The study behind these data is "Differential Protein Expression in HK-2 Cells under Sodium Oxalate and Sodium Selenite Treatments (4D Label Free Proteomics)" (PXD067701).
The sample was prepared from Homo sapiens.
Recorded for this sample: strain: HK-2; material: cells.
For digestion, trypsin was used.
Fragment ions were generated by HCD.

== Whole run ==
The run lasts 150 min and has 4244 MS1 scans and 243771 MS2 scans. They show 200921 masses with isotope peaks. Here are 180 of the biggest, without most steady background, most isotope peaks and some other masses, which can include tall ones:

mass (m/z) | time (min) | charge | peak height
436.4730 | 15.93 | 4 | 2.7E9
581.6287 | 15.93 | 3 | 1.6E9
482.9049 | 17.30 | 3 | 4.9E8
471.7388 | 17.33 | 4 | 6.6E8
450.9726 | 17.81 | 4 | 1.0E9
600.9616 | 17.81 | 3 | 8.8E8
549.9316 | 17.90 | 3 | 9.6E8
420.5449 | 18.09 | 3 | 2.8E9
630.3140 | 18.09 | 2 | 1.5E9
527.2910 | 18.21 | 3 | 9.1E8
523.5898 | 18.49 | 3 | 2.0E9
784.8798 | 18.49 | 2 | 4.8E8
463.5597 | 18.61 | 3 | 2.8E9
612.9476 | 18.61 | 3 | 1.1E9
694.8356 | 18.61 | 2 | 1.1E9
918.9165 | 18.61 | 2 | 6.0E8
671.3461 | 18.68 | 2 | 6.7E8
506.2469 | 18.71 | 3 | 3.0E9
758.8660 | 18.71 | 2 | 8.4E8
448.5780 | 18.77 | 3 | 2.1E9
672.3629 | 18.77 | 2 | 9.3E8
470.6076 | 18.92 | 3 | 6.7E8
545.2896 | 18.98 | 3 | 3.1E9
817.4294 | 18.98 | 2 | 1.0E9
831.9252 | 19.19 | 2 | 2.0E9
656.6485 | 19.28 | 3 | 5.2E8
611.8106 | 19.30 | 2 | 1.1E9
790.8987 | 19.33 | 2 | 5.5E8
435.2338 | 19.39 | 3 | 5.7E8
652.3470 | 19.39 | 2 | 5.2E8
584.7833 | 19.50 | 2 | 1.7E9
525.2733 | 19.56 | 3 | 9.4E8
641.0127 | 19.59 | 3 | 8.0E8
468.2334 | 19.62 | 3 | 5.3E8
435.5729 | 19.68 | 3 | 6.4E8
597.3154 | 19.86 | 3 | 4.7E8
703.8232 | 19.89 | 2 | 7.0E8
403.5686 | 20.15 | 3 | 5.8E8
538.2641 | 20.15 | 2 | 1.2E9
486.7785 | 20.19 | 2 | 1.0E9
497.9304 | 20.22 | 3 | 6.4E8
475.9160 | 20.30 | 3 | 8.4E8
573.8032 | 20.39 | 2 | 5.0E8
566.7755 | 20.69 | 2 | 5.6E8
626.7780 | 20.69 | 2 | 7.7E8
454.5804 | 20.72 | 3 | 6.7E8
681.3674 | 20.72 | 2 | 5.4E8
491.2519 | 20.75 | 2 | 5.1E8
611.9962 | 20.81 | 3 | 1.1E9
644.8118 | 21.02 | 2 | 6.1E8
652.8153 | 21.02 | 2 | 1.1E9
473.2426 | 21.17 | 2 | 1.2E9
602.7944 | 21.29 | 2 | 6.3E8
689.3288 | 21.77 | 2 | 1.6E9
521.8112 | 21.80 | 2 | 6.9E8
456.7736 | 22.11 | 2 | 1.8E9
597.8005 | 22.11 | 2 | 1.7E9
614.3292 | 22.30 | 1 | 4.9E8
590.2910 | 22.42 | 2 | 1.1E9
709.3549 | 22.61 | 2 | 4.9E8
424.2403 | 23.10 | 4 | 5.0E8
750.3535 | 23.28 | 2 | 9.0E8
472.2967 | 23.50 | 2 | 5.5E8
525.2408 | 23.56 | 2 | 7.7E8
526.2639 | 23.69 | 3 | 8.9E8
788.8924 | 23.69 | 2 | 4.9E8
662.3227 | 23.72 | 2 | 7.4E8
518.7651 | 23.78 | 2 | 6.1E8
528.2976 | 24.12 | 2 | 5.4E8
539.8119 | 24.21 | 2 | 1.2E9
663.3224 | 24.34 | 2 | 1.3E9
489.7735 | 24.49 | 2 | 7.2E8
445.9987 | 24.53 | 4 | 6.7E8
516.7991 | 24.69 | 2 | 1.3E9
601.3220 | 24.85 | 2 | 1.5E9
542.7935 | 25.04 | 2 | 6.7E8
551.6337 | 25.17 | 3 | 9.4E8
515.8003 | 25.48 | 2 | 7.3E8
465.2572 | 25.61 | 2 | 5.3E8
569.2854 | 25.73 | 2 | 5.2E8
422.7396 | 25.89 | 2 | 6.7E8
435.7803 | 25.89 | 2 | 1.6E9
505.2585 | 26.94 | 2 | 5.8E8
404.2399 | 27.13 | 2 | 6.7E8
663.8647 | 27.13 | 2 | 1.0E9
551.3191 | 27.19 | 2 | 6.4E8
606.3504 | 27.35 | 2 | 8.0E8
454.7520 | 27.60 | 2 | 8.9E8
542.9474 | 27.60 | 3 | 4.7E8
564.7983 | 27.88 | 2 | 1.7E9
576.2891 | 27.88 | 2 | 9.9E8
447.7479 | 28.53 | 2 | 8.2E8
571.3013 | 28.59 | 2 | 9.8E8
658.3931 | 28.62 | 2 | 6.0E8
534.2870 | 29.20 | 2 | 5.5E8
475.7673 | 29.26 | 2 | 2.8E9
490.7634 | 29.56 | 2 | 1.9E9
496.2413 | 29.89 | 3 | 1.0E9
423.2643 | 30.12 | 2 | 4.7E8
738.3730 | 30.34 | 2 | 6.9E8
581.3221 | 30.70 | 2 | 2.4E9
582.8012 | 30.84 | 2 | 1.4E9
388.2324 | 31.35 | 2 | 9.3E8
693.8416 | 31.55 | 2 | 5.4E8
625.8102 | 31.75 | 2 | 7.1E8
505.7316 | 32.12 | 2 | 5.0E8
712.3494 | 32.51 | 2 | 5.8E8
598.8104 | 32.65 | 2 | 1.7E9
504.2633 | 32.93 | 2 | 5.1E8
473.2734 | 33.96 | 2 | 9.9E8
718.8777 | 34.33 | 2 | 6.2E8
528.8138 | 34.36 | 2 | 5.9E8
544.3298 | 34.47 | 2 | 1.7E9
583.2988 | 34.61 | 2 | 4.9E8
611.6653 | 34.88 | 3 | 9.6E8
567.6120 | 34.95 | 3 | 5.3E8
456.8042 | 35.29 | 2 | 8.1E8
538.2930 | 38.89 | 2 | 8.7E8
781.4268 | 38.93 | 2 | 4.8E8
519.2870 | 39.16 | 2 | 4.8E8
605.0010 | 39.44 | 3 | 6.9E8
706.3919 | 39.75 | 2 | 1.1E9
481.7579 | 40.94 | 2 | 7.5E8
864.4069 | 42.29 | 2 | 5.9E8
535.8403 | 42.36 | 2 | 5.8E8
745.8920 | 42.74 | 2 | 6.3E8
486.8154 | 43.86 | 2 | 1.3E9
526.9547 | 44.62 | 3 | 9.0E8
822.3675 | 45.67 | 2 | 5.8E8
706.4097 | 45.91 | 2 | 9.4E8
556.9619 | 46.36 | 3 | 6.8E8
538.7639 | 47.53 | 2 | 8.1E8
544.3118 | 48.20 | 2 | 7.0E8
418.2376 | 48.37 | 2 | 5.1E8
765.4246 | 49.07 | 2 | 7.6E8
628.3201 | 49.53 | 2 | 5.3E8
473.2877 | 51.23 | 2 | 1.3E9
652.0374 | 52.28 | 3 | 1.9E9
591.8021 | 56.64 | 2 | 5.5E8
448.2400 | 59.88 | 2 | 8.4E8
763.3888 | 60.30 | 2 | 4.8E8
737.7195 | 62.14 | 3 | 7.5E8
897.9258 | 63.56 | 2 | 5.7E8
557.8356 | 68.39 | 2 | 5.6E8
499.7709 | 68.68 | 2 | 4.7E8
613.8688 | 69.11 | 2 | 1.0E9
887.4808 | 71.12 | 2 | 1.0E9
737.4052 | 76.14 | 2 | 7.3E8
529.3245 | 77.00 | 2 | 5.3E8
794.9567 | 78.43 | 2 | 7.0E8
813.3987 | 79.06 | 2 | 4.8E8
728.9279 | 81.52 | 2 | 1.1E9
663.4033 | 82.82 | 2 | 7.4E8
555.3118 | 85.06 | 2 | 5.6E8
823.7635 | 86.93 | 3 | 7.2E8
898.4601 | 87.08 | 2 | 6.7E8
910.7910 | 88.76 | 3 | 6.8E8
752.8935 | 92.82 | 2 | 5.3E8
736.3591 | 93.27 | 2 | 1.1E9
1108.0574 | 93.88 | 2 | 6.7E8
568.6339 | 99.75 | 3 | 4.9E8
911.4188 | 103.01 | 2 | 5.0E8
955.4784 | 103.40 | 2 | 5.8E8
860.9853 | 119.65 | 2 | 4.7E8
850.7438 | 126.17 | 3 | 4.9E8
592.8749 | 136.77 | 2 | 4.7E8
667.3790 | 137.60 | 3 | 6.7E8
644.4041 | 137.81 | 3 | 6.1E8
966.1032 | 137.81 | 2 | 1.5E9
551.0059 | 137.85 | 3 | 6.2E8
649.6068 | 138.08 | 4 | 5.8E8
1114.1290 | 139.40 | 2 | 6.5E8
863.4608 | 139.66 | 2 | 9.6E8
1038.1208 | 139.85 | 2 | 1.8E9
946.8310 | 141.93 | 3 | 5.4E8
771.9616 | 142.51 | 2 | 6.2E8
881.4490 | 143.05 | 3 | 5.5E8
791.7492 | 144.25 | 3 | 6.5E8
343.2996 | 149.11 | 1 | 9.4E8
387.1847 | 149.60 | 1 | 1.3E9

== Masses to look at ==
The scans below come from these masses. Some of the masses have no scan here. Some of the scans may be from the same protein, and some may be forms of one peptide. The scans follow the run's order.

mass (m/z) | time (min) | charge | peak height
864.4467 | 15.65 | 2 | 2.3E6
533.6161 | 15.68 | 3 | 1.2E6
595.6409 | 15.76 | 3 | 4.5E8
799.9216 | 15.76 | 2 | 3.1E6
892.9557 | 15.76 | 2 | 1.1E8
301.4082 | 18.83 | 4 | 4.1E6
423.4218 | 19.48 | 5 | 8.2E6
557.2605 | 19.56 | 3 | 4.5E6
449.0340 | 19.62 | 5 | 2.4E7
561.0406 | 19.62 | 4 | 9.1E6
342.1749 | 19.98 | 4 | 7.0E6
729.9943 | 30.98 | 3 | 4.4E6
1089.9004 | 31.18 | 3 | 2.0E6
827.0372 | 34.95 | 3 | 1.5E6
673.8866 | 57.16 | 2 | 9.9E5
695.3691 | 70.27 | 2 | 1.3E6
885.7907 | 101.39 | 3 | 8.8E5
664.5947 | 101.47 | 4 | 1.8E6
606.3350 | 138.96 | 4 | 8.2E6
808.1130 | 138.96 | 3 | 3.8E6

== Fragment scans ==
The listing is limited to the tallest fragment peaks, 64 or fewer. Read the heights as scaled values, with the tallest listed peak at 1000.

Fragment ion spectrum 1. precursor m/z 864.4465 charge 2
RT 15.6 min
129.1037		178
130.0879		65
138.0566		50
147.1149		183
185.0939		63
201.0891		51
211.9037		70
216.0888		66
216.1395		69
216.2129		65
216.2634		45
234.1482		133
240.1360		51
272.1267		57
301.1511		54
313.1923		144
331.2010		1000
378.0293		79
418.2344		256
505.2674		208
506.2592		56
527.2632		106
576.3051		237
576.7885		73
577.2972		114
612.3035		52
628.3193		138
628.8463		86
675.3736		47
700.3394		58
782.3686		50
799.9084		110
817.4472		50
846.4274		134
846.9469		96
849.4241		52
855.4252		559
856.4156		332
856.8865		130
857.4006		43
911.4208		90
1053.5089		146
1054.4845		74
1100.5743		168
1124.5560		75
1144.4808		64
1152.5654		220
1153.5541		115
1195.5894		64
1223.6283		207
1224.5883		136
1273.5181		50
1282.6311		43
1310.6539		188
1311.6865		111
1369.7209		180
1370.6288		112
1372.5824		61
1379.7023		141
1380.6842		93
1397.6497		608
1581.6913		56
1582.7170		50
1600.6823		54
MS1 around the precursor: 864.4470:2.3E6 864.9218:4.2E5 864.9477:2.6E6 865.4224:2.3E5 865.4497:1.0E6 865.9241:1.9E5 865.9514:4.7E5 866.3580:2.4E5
Ion assignments: y1 +K = 147.1149 | y2 +S = 234.1482 | y3 +P = 331.2010 | y4 +S = 418.2344 | y5 +S = 505.2674 | y6 +A = 576.3051 | y7 +V = 675.3736 | y9 +AA = 817.4472 | y12 +PGE = 1100.5743 | y13++ +R = 628.8463 | y17++ = 799.9084 | b2 +EA = 201.0891 | b3 +A = 272.1267 | b6 +AER = 628.3193 | b8 +PG = 782.3686 | b9 +E = 911.4208 | b11 +AA = 1053.5089 | b11++ = 527.2632 | b12 +V = 1152.5654 | b12++ = 576.7885 | b13 +A = 1223.6283 | b13++ = 612.3035 | b14 +S = 1310.6539 | b15 +S = 1397.6497 | y1-H2O = 129.1037 | y1-NH3 = 130.0879 | y2-H2O = 216.1395 | y3-H2O = 313.1923 | precursor-H2O++ = 855.4252 | int SP = 185.0939
Potential peptides: {"EAAAERPGEAAVASSPSK": "99%"}

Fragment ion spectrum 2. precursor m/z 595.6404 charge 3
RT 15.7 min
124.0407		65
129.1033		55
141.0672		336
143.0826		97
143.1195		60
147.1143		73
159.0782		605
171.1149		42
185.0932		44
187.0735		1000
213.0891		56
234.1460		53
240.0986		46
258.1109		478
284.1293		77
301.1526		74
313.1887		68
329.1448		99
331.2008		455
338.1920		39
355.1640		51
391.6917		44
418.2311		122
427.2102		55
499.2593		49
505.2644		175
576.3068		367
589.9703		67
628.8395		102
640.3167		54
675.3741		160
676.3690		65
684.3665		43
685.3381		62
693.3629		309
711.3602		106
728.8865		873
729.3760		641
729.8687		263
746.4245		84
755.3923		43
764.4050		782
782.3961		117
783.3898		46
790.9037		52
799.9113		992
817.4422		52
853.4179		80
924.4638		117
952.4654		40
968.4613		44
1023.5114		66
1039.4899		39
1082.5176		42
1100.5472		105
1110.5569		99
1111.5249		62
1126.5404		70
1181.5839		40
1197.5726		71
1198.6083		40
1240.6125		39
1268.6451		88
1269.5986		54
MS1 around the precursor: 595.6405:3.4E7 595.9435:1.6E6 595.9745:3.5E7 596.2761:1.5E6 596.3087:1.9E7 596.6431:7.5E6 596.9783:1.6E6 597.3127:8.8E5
Against scan 1, this peptide measures about 57.02 Da heavier. The peaks in common include scan 1's y3, y4, y5, y6, y7, y9, y13++ and y17++. Moved by the same mass: scan 1's b2 to 258.1109 (b3 here), b3 to 329.1448 (b4 here), b6 to 685.3381 (b7 here), b9 to 968.4613 (b10 here).
Ion assignments: y1 +K = 147.1143 | y2 +S = 234.1460 | y3 +P = 331.2008 | y4 +S = 418.2311 | y5 +S = 505.2644 | y6 +A = 576.3068 | y7 +V = 675.3741 | y7++ = 338.1920 | y8 +A = 746.4245 | y9 +A = 817.4422 | y12 +PGE = 1100.5472 | y13++ +R = 628.8395 | y14++ +E = 693.3629 | y15++ +A = 728.8865 | y16++ +A = 764.4050 | y17++ +A = 799.9113 | b2 +GE = 187.0735 | b3 +A = 258.1109 | b4 +A = 329.1448 | b7 +AER = 685.3381 | b8 +P = 782.3961 | b8++ = 391.6917 | b10 +GE = 968.4613 | b11 +A = 1039.4899 | y1-H2O = 129.1033 | y3-H2O = 313.1887 | y8-NH3 = 729.3760 | y14-H2O++ = 684.3665 | y16-H2O++ = 755.3923 | y17-H2O++ = 790.9037 | b3-H2O = 240.0986 | a2 = 159.0782 | a4 = 301.1526 | precursor-NH3+++ = 589.9703 | int AA = 143.0826 | int AV-CO = 143.1195 | int AV = 171.1149 | int SP = 185.0932 | int PGE = 284.1293 | int PGEA = 355.1640
Potential peptides: {"GEAAAERPGEAAVASSPSK": "99%"}

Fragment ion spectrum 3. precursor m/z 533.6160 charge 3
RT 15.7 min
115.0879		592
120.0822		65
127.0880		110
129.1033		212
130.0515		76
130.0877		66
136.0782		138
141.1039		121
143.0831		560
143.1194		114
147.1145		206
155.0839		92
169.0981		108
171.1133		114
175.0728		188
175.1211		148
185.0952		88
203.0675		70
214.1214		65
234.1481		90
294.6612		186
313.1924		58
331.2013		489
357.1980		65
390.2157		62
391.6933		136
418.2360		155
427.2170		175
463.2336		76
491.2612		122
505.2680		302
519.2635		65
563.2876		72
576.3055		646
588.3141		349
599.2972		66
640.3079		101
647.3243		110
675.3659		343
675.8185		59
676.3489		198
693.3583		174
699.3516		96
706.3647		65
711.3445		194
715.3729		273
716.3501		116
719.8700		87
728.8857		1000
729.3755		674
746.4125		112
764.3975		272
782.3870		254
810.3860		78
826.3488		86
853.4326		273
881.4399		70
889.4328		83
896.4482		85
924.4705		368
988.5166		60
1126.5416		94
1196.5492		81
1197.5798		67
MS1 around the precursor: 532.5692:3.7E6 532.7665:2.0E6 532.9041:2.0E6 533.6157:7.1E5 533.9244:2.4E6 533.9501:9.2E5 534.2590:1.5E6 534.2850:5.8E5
Relative to scan 1, the neutral mass is about 129.05 Da lighter. The peaks in common include scan 1's y1, y2, y3, y4, y5, y6 and y7. Moved by the same mass: scan 1's b9 to 782.3870 (b8 here), b11 to 924.4705 (b10 here).
Ion assignments: y1 +K = 147.1145 | y2 +S = 234.1481 | y3 +P = 331.2013 | y4 +S = 418.2360 | y5 +S = 505.2680 | y6 +A = 576.3055 | y7 +V = 675.3659 | y8 +A = 746.4125 | y14++ = 693.3583 | y15++ +A = 728.8857 | y16++ +A = 764.3975 | b2 +AA = 143.0831 | b3 +A = 214.1214 | b8 = 782.3870 | b8++ = 391.6933 | b9 +A = 853.4326 | b9++ = 427.2170 | b10 +A = 924.4705 | y1-H2O = 129.1033 | y1-NH3 = 130.0877 | y3-H2O = 313.1924 | y15-H2O++ = 719.8700 | a2 = 115.0879 | int PG-CO = 127.0880 | int AV-CO = 143.1194 | int PG = 155.0839 | int AV = 171.1133 | int SS = 175.0728 | int SP = 185.0952
Potential peptides: {"AAAERPGEAAVASSPSK": "99%"}

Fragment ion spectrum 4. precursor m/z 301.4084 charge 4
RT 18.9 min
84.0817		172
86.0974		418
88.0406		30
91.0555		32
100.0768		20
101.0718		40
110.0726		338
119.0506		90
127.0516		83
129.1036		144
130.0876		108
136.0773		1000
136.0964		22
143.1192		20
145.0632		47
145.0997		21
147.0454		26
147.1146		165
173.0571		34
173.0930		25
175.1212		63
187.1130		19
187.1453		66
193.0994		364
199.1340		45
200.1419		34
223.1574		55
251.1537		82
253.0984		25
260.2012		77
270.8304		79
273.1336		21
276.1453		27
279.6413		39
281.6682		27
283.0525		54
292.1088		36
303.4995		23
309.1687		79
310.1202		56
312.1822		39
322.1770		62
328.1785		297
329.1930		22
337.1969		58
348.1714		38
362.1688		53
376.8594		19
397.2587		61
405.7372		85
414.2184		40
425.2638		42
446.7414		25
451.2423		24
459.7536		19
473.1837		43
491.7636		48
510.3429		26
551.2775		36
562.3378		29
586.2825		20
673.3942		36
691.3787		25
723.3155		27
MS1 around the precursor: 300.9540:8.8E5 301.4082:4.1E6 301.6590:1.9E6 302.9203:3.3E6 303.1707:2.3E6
Ion assignments: y1 +K = 147.1146 | y2 +I = 260.2012 | y3 +H = 397.2587 | y3++ = 199.1340 | y4 +I = 510.3429 | y6++ +HY = 405.7372 | y6+++ = 270.8304 | y7+++ +D = 309.1687 | y8++ +G = 491.7636 | y8+++ = 328.1785 | y1-H2O = 129.1036 | y1-NH3 = 130.0876 | a2 = 193.0994 | int GD-CO = 145.0632 | int GD = 173.0571 | int IH-CO = 223.1574 | int IH = 251.1537 | int GDH = 310.1202 | int HYI = 414.2184 | int YGDH = 473.1837 | int HYIH = 551.2775 | imm(K-NH3) = 84.0817 | imm(L/I) = 86.0974 | imm(D) = 88.0406 | imm(H) = 110.0726 | imm(Y) = 136.0773
Potential peptides: {"GYGDHYIHIK": "99%"}

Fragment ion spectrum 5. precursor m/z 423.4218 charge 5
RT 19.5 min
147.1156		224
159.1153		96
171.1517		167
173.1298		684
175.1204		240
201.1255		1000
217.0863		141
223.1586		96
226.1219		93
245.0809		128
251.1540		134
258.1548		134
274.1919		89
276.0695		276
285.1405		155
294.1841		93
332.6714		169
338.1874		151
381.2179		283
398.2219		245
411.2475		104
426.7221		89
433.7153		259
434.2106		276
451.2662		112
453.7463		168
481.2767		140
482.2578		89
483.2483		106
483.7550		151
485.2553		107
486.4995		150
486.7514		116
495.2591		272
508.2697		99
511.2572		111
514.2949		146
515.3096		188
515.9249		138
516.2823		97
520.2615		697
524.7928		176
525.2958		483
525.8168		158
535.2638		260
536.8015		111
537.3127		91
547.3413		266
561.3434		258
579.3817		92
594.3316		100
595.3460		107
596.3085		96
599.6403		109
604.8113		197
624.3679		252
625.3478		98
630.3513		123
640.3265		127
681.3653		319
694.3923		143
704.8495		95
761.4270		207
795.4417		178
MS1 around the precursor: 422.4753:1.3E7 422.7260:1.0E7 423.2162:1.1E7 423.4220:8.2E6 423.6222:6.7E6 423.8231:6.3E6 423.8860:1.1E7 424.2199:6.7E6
Ion assignments: y1 +R = 175.1204 | y2 +V = 274.1919 | y3 +H = 411.2475 | y4 +N = 525.2958 | y5 +V = 624.3679 | y6 +H = 761.4270 | y6++ = 381.2179 | y8++ +SI = 481.2767 | y9++ +S = 524.7928 | y10++ +C(+57.02) = 604.8113 | y11++ +A = 640.3265 | y12++ +E = 704.8495 | y13+++ +H = 515.9249 | y4-NH3 = 508.2697 | y9-NH3++ = 516.2823 | int SIH = 338.1874 | int IFH = 398.2219
Potential peptides: {"GIFHIHEAC(+57.02)SSIHVNHVR": "99%"}

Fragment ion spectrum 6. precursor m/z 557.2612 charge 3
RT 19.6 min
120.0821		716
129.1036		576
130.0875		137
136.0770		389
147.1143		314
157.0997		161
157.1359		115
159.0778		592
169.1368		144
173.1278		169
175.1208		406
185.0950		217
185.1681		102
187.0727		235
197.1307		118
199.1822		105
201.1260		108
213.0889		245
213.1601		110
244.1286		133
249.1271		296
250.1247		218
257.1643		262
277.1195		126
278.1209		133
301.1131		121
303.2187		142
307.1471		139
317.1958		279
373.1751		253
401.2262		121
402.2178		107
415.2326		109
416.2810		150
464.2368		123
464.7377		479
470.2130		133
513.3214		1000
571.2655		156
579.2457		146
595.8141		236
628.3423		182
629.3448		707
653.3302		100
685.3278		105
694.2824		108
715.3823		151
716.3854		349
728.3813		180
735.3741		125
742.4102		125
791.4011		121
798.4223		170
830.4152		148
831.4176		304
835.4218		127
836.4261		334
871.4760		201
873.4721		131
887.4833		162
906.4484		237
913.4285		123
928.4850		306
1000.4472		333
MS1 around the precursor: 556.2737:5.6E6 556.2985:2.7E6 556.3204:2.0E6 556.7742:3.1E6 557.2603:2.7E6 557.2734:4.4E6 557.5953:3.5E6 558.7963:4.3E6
Ion assignments: y1 +R = 175.1208 | y3 +AA = 317.1958 | y5 +PV = 513.3214 | y5++ = 257.1643 | y6 +D = 628.3423 | y7 +Y = 791.4011 | y8 +D = 906.4484 | y12++ = 685.3278 | b2 +DA = 187.0727 | b3 +N = 301.1131 | a2 = 159.0778 | imm(Y) = 136.0770
Potential peptides: {"DANYDGKDYDPVAAR": "99%"}

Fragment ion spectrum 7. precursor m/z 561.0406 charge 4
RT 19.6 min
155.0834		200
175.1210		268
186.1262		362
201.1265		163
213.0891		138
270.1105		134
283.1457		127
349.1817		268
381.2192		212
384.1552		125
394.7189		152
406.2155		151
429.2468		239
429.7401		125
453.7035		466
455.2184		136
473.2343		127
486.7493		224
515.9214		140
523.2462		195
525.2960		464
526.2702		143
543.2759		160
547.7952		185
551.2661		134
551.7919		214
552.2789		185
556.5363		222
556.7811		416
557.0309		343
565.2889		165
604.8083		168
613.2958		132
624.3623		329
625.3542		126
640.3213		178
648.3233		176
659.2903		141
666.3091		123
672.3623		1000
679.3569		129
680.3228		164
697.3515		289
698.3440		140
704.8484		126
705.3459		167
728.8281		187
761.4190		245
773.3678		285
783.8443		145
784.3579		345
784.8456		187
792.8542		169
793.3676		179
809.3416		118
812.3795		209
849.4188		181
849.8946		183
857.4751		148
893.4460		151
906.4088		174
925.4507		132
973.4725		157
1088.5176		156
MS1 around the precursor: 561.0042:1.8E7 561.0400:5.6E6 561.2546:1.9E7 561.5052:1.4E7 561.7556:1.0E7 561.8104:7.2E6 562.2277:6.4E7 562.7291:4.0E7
Compared with scan 5, this peptide measures about 128.06 Da heavier. Recurring here: that scan's y4, y5, y6, y6++, y10++, y11++, y12++ and y13+++.
Ion assignments: y1 +R = 175.1210 | y4 +NHV = 525.2960 | y5 +V = 624.3623 | y6 +H = 761.4190 | y6++ = 381.2192 | y10++ = 604.8083 | y11++ +A = 640.3213 | y12++ +E = 704.8484 | y13++ +H = 773.3678 | y13+++ = 515.9214 | y16+++ +FHI = 648.3233 | y7-NH3 = 857.4751 | y7-NH3++ = 429.2468 | b5-H2O = 565.2889 | b5-H2O++ = 283.1457 | b6-NH3 = 679.3569 | b8-NH3++ = 473.2343 | precursor-H2O++++ = 556.5363 | precursor-NH3++++ = 556.7811 | precursor-NH3++++ 13C = 557.0309 | y12++ 13C = 705.3459
Potential peptides: {"QGIFHIHEAC(+57.02)SSIHVNHVR": "99%"}

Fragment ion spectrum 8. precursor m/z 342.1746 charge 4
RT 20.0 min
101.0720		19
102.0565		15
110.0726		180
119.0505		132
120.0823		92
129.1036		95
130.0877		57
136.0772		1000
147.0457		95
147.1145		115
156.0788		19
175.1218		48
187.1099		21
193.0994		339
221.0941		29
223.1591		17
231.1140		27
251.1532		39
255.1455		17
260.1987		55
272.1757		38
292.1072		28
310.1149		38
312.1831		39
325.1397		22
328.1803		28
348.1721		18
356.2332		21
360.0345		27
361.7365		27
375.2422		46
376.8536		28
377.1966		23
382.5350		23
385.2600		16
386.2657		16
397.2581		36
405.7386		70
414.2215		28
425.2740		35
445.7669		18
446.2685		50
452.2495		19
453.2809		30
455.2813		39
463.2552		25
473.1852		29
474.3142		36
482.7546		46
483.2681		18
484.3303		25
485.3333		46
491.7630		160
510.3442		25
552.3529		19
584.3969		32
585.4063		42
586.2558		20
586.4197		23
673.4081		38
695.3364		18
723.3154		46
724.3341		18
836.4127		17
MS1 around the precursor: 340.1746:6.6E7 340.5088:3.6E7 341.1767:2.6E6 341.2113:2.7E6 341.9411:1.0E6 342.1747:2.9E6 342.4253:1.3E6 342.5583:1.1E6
Compared with scan 4, the neutral mass is about 163.06 Da heavier. The peaks in common include scan 4's y1, y2, y3, y4, y6++, y8++ and y8+++.
Ion assignments: y1 +K = 147.1145 | y2 +I = 260.1987 | y3 +H = 397.2581 | y4 +I = 510.3442 | y5 +Y = 673.4081 | y6++ +H = 405.7386 | y7++ +D = 463.2552 | y8++ +G = 491.7630 | y8+++ = 328.1803 | y9+++ +Y = 382.5350 | b2 +YG = 221.0941 | y1-H2O = 129.1036 | y1-NH3 = 130.0877 | y8-H2O++ = 482.7546 | a2 = 193.0994 | int IH-CO = 223.1591 | int IH = 251.1532 | int GDH = 310.1149 | int YGDH = 473.1852 | imm(H) = 110.0726 | imm(Y) = 136.0772
Potential peptides: {"YGYGDHYIHIK": "99%"}

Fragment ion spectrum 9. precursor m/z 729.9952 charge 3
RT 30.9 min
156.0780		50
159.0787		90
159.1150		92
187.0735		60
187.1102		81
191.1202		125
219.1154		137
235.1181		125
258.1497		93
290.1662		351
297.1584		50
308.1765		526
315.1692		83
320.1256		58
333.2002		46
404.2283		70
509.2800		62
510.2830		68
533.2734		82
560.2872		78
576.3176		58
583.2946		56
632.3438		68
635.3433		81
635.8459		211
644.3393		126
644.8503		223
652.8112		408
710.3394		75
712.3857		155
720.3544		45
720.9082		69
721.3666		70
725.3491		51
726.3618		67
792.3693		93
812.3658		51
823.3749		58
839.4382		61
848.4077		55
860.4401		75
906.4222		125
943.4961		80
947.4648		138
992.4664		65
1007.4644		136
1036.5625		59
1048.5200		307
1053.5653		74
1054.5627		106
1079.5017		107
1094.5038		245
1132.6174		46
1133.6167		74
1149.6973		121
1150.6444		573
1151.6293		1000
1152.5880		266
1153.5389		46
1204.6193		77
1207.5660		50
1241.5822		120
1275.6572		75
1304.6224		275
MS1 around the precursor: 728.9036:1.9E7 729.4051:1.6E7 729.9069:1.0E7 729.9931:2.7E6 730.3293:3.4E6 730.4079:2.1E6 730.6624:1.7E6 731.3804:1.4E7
Ion assignments: y2 +WK = 333.2002 | y4 +SY = 583.2946 | y5 +H = 720.3544 | y6 +Q = 848.4077 | y8 +GS = 992.4664 | y9 +S = 1079.5017 | y11 +GA = 1207.5660 | y12 +P = 1304.6224 | y12++ = 652.8112 | y15++ +GFD = 812.3658 | b2 +DA = 187.0735 | a2 = 159.0787
Potential peptides: {"DAYGSAGFDPGASGSQHSYWK": "90%"}

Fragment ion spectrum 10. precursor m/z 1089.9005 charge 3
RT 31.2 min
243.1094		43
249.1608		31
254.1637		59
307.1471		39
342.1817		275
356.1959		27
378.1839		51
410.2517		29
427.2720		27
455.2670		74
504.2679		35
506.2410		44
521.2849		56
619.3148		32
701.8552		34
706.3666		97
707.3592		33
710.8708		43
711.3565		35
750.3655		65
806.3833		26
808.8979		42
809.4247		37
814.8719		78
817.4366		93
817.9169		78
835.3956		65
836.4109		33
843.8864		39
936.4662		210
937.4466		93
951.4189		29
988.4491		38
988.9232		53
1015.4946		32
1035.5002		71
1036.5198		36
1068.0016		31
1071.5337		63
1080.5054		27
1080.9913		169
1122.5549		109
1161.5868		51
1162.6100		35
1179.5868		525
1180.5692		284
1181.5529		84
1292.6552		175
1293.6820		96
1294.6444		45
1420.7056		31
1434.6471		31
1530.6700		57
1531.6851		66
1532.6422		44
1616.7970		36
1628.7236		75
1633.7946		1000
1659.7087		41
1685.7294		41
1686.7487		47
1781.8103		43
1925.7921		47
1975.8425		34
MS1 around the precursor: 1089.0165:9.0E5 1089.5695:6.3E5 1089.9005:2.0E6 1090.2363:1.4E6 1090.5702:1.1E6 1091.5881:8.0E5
Ion assignments: no ion series assigned
Potential peptides: none found

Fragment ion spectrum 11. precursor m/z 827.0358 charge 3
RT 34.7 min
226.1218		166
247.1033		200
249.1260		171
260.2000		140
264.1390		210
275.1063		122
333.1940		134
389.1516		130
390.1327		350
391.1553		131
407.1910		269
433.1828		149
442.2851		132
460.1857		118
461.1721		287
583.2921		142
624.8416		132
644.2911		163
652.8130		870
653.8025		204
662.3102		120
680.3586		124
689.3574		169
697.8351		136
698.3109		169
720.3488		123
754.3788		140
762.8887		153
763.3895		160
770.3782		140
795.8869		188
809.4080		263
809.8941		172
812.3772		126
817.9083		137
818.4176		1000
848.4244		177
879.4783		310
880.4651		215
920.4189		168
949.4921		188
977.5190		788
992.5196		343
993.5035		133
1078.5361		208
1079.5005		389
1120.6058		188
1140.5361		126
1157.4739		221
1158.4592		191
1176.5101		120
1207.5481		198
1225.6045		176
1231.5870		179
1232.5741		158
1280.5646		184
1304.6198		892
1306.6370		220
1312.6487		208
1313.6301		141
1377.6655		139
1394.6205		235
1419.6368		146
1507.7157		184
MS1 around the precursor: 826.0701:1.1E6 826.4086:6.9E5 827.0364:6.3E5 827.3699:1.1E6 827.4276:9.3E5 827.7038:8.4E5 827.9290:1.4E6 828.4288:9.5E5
Compared with scan 9, this peptide measures about 291.12 Da heavier. Shared peaks include that scan's y4, y5, y6, y9, y11, y12, y12++ and y15++.
Ion assignments: y2 +WK = 333.1940 | y4 +SY = 583.2921 | y5 +H = 720.3488 | y6 +Q = 848.4244 | y9 +SGS = 1079.5005 | y11 +GA = 1207.5481 | y12 +P = 1304.6198 | y12++ = 652.8130 | y13 +D = 1419.6368 | y15++ +GF = 812.3772 | y12-NH3++ = 644.2911 | b2-NH3 = 275.1063 | b3-H2O = 389.1516 | b3-NH3 = 390.1327 | b4-H2O = 460.1857 | b4-NH3 = 461.1721 | b11-H2O = 1157.4739 | b11-NH3 = 1158.4592 | a2 = 264.1390 | int PGA = 226.1218
Potential peptides: {"QYDAYGSAGFDPGASGSQHSYWK": "90%"}

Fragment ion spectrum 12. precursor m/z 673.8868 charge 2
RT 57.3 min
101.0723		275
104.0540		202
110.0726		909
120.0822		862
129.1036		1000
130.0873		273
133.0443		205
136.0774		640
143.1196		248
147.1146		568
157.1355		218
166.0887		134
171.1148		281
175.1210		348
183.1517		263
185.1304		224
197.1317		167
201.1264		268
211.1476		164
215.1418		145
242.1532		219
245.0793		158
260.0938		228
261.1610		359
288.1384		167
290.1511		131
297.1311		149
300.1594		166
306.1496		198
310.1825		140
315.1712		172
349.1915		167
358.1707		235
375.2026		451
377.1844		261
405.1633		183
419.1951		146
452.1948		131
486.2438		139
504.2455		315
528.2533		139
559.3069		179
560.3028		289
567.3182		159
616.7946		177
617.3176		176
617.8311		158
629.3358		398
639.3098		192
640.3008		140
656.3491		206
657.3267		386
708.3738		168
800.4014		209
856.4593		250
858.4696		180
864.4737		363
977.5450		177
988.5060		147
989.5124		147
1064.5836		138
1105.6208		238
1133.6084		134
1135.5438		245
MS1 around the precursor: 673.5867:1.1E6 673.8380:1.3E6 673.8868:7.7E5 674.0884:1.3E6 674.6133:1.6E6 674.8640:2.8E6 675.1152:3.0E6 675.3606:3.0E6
Ion assignments: y1 +R = 175.1210 | y6 = 708.3738 | y8 +GV = 864.4737 | y9 +L = 977.5450 | y10 +Q = 1105.6208 | b2 +LQ = 242.1532 | imm(Q) = 101.0723 | imm(M) = 104.0540
Potential peptides: {"LQQLGVTLSMTR": "65%"}

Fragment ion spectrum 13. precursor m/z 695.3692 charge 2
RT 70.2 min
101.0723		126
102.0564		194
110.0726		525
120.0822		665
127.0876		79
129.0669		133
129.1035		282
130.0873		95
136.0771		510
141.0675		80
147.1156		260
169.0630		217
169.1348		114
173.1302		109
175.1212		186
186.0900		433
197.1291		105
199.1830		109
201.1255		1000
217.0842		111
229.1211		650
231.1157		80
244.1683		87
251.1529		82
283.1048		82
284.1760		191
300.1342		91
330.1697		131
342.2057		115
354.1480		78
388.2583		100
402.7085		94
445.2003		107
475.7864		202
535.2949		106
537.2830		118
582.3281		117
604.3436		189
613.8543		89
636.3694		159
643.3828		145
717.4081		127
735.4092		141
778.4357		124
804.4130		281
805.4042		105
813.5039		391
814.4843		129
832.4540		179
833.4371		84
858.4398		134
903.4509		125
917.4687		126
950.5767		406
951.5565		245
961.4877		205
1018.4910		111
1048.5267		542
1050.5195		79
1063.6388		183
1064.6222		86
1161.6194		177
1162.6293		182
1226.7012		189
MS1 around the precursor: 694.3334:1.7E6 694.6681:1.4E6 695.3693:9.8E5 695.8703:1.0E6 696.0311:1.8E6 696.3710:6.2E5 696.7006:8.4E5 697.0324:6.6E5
Ion assignments: y1 +K = 147.1156 | y3 +LQ = 388.2583 | y5 +SE = 604.3436 | y6 +I = 717.4081 | y7 +D = 832.4540 | y8 +E = 961.4877 | y9 +S = 1048.5267 | y10 +I = 1161.6194 | b2 +DI = 229.1211 | b3 +I = 342.2057 | y1-H2O = 129.1035 | y1-NH3 = 130.0873 | a2 = 201.1255 | int ISE = 330.1697 | int ISED = 445.2003 | imm(Q) = 101.0723 | imm(E) = 102.0564 | y10 13C = 1162.6293
Potential peptides: {"DIISEDISELQK": "99%"}

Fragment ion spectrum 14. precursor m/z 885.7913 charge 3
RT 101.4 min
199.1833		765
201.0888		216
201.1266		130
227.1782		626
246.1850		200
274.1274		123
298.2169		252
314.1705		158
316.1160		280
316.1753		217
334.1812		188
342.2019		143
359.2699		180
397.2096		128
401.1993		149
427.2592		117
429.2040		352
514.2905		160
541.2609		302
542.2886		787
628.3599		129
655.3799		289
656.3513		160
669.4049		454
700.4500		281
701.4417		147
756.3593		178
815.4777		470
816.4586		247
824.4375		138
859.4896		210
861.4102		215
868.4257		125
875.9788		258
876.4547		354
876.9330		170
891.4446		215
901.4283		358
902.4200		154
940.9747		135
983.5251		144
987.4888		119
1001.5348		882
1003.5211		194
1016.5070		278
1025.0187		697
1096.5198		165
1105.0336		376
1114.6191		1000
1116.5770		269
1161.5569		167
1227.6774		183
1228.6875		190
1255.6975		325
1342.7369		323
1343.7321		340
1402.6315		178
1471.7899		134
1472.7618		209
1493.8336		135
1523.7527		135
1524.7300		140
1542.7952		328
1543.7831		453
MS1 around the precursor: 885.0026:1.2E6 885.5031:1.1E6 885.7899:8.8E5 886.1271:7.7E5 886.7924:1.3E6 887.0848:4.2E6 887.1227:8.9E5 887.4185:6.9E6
Ion assignments: y7 = 901.4283 | y14++ = 891.4446 | y15++ +V = 940.9747 | y17++ +PA = 1025.0187 | y18++ +C(+57.02) = 1105.0336 | y19++ +I = 1161.5569 | b3 +FSV = 334.1812 | y17-NH3++ = 1016.5070 | y18-NH3++ = 1096.5198
Potential peptides: {"FSVIC(+57.02)PAVLQQLNFHPC(+57.02)EDRPK": "90%"}

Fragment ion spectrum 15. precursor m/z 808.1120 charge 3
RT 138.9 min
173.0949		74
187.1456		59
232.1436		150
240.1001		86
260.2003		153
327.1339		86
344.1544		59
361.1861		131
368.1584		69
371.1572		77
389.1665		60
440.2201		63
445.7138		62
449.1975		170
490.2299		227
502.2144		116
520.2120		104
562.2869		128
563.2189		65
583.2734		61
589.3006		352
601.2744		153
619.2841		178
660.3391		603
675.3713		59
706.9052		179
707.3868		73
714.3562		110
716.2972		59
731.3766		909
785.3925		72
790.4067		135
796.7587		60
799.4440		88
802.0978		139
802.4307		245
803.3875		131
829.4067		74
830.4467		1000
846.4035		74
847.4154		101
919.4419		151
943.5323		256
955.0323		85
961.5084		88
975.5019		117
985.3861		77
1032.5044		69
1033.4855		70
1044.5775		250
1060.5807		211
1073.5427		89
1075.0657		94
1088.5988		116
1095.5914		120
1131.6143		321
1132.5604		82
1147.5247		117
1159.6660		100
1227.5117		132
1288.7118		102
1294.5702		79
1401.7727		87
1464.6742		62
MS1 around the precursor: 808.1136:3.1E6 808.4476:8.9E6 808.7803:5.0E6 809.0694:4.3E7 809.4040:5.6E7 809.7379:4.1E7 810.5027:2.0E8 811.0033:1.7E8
Ion assignments: y2 +IK = 260.2003 | y7 = 847.4154 | y8 +K = 975.5019 | y9 +I = 1088.5988 | y11 +SI = 1288.7118 | y12 +I = 1401.7727 | y17++ = 955.0323 | y6-H2O = 714.3562 | y7-H2O = 829.4067 | y19-NH3++ = 1075.0657 | b2-NH3 = 240.1001 | b3-NH3 = 368.1584 | b8-H2O++ = 445.7138 | b19-NH3++ = 1073.5427 | precursor-H2O+++ = 802.0978 | precursor-NH3+++ = 802.4307
Potential peptides: {"QQQEGLSHLISIIKDDLEDIK": "90%"}
Probably mixed in: TASEMVLADDNFSTIVAAVEEGR/3 at m/z 809.07, with b2 = 173.0949 | y2 = 232.1436 | y3 = 361.1861 | y4 = 490.2299 | b5 = 520.2120 | y5 = 589.3006 | b6 = 619.2841 | y6 = 660.3391 | y7 = 731.3766 | y8 = 830.4467 | y9 = 943.5323 | y10 = 1044.5775 | y11 = 1131.6143 | b12 = 1294.5702

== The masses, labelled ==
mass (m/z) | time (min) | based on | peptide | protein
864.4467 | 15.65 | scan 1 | EAAAERPGEAAVASSPSK | MARCKS
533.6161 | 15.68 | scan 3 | AAAERPGEAAVASSPSK | MARCKS
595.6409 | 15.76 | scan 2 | GEAAAERPGEAAVASSPSK | MARCKS
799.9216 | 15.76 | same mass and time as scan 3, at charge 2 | AAAERPGEAAVASSPSK | MARCKS
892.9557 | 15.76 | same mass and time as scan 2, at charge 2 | GEAAAERPGEAAVASSPSK | MARCKS
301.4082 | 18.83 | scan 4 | GYGDHYIHIK | DNAJA3
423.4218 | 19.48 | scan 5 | GIFHIHEAC(+57.02)SSIHVNHVR | ACOT9
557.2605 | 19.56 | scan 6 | DANYDGKDYDPVAAR | MAPRE1
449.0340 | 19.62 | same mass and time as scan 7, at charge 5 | QGIFHIHEAC(+57.02)SSIHVNHVR | ACOT9
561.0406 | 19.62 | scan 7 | QGIFHIHEAC(+57.02)SSIHVNHVR | ACOT9
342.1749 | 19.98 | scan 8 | YGYGDHYIHIK | DNAJA3
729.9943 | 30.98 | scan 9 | DAYGSAGFDPGASGSQHSYWK | DNAJA3
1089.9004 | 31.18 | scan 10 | unknown | -
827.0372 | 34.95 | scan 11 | QYDAYGSAGFDPGASGSQHSYWK | DNAJA3
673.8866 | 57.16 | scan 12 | LQQLGVTLSMTR (uncertain) | NUP54, if the peptide is right
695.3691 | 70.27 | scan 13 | DIISEDISELQK | NUP54
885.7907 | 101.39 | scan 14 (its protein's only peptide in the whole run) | FSVIC(+57.02)PAVLQQLNFHPC(+57.02)EDRPK | SLC39A8 (rests on one peptide)
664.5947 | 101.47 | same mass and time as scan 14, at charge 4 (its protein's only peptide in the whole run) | FSVIC(+57.02)PAVLQQLNFHPC(+57.02)EDRPK | SLC39A8 (rests on one peptide)
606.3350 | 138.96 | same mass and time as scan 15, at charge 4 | QQQEGLSHLISIIKDDLEDIK | NUP54
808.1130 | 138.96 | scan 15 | QQQEGLSHLISIIKDDLEDIK | NUP54

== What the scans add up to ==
- Scans 1, 2 and 3: 3 peptides of Myristoylated alanine-rich C-kinase substrate (MARCKS, P29966). These scans cover residues 12-30 of its 332 residues.
- Scans 4, 8, 9 and 11: 4 peptides of DnaJ homolog subfamily A member 3, mitochondrial (DNAJA3, Q96EY1). These scans cover residues 153-175 and 399-409 of its 480 residues.
- Scans 5 and 7: 2 peptides of Isoform 4 of Acyl-coenzyme A thioesterase 9, mitochondrial (ACOT9, Q9Y305-4). These scans cover residues 32-50 of its 448 residues.
- Scans 13 and 15: 2 peptides of Nucleoporin p54 (NUP54, Q7Z3B4). These scans cover residues 352-363 and 469-489 of its 507 residues. Scan 12 may belong here too.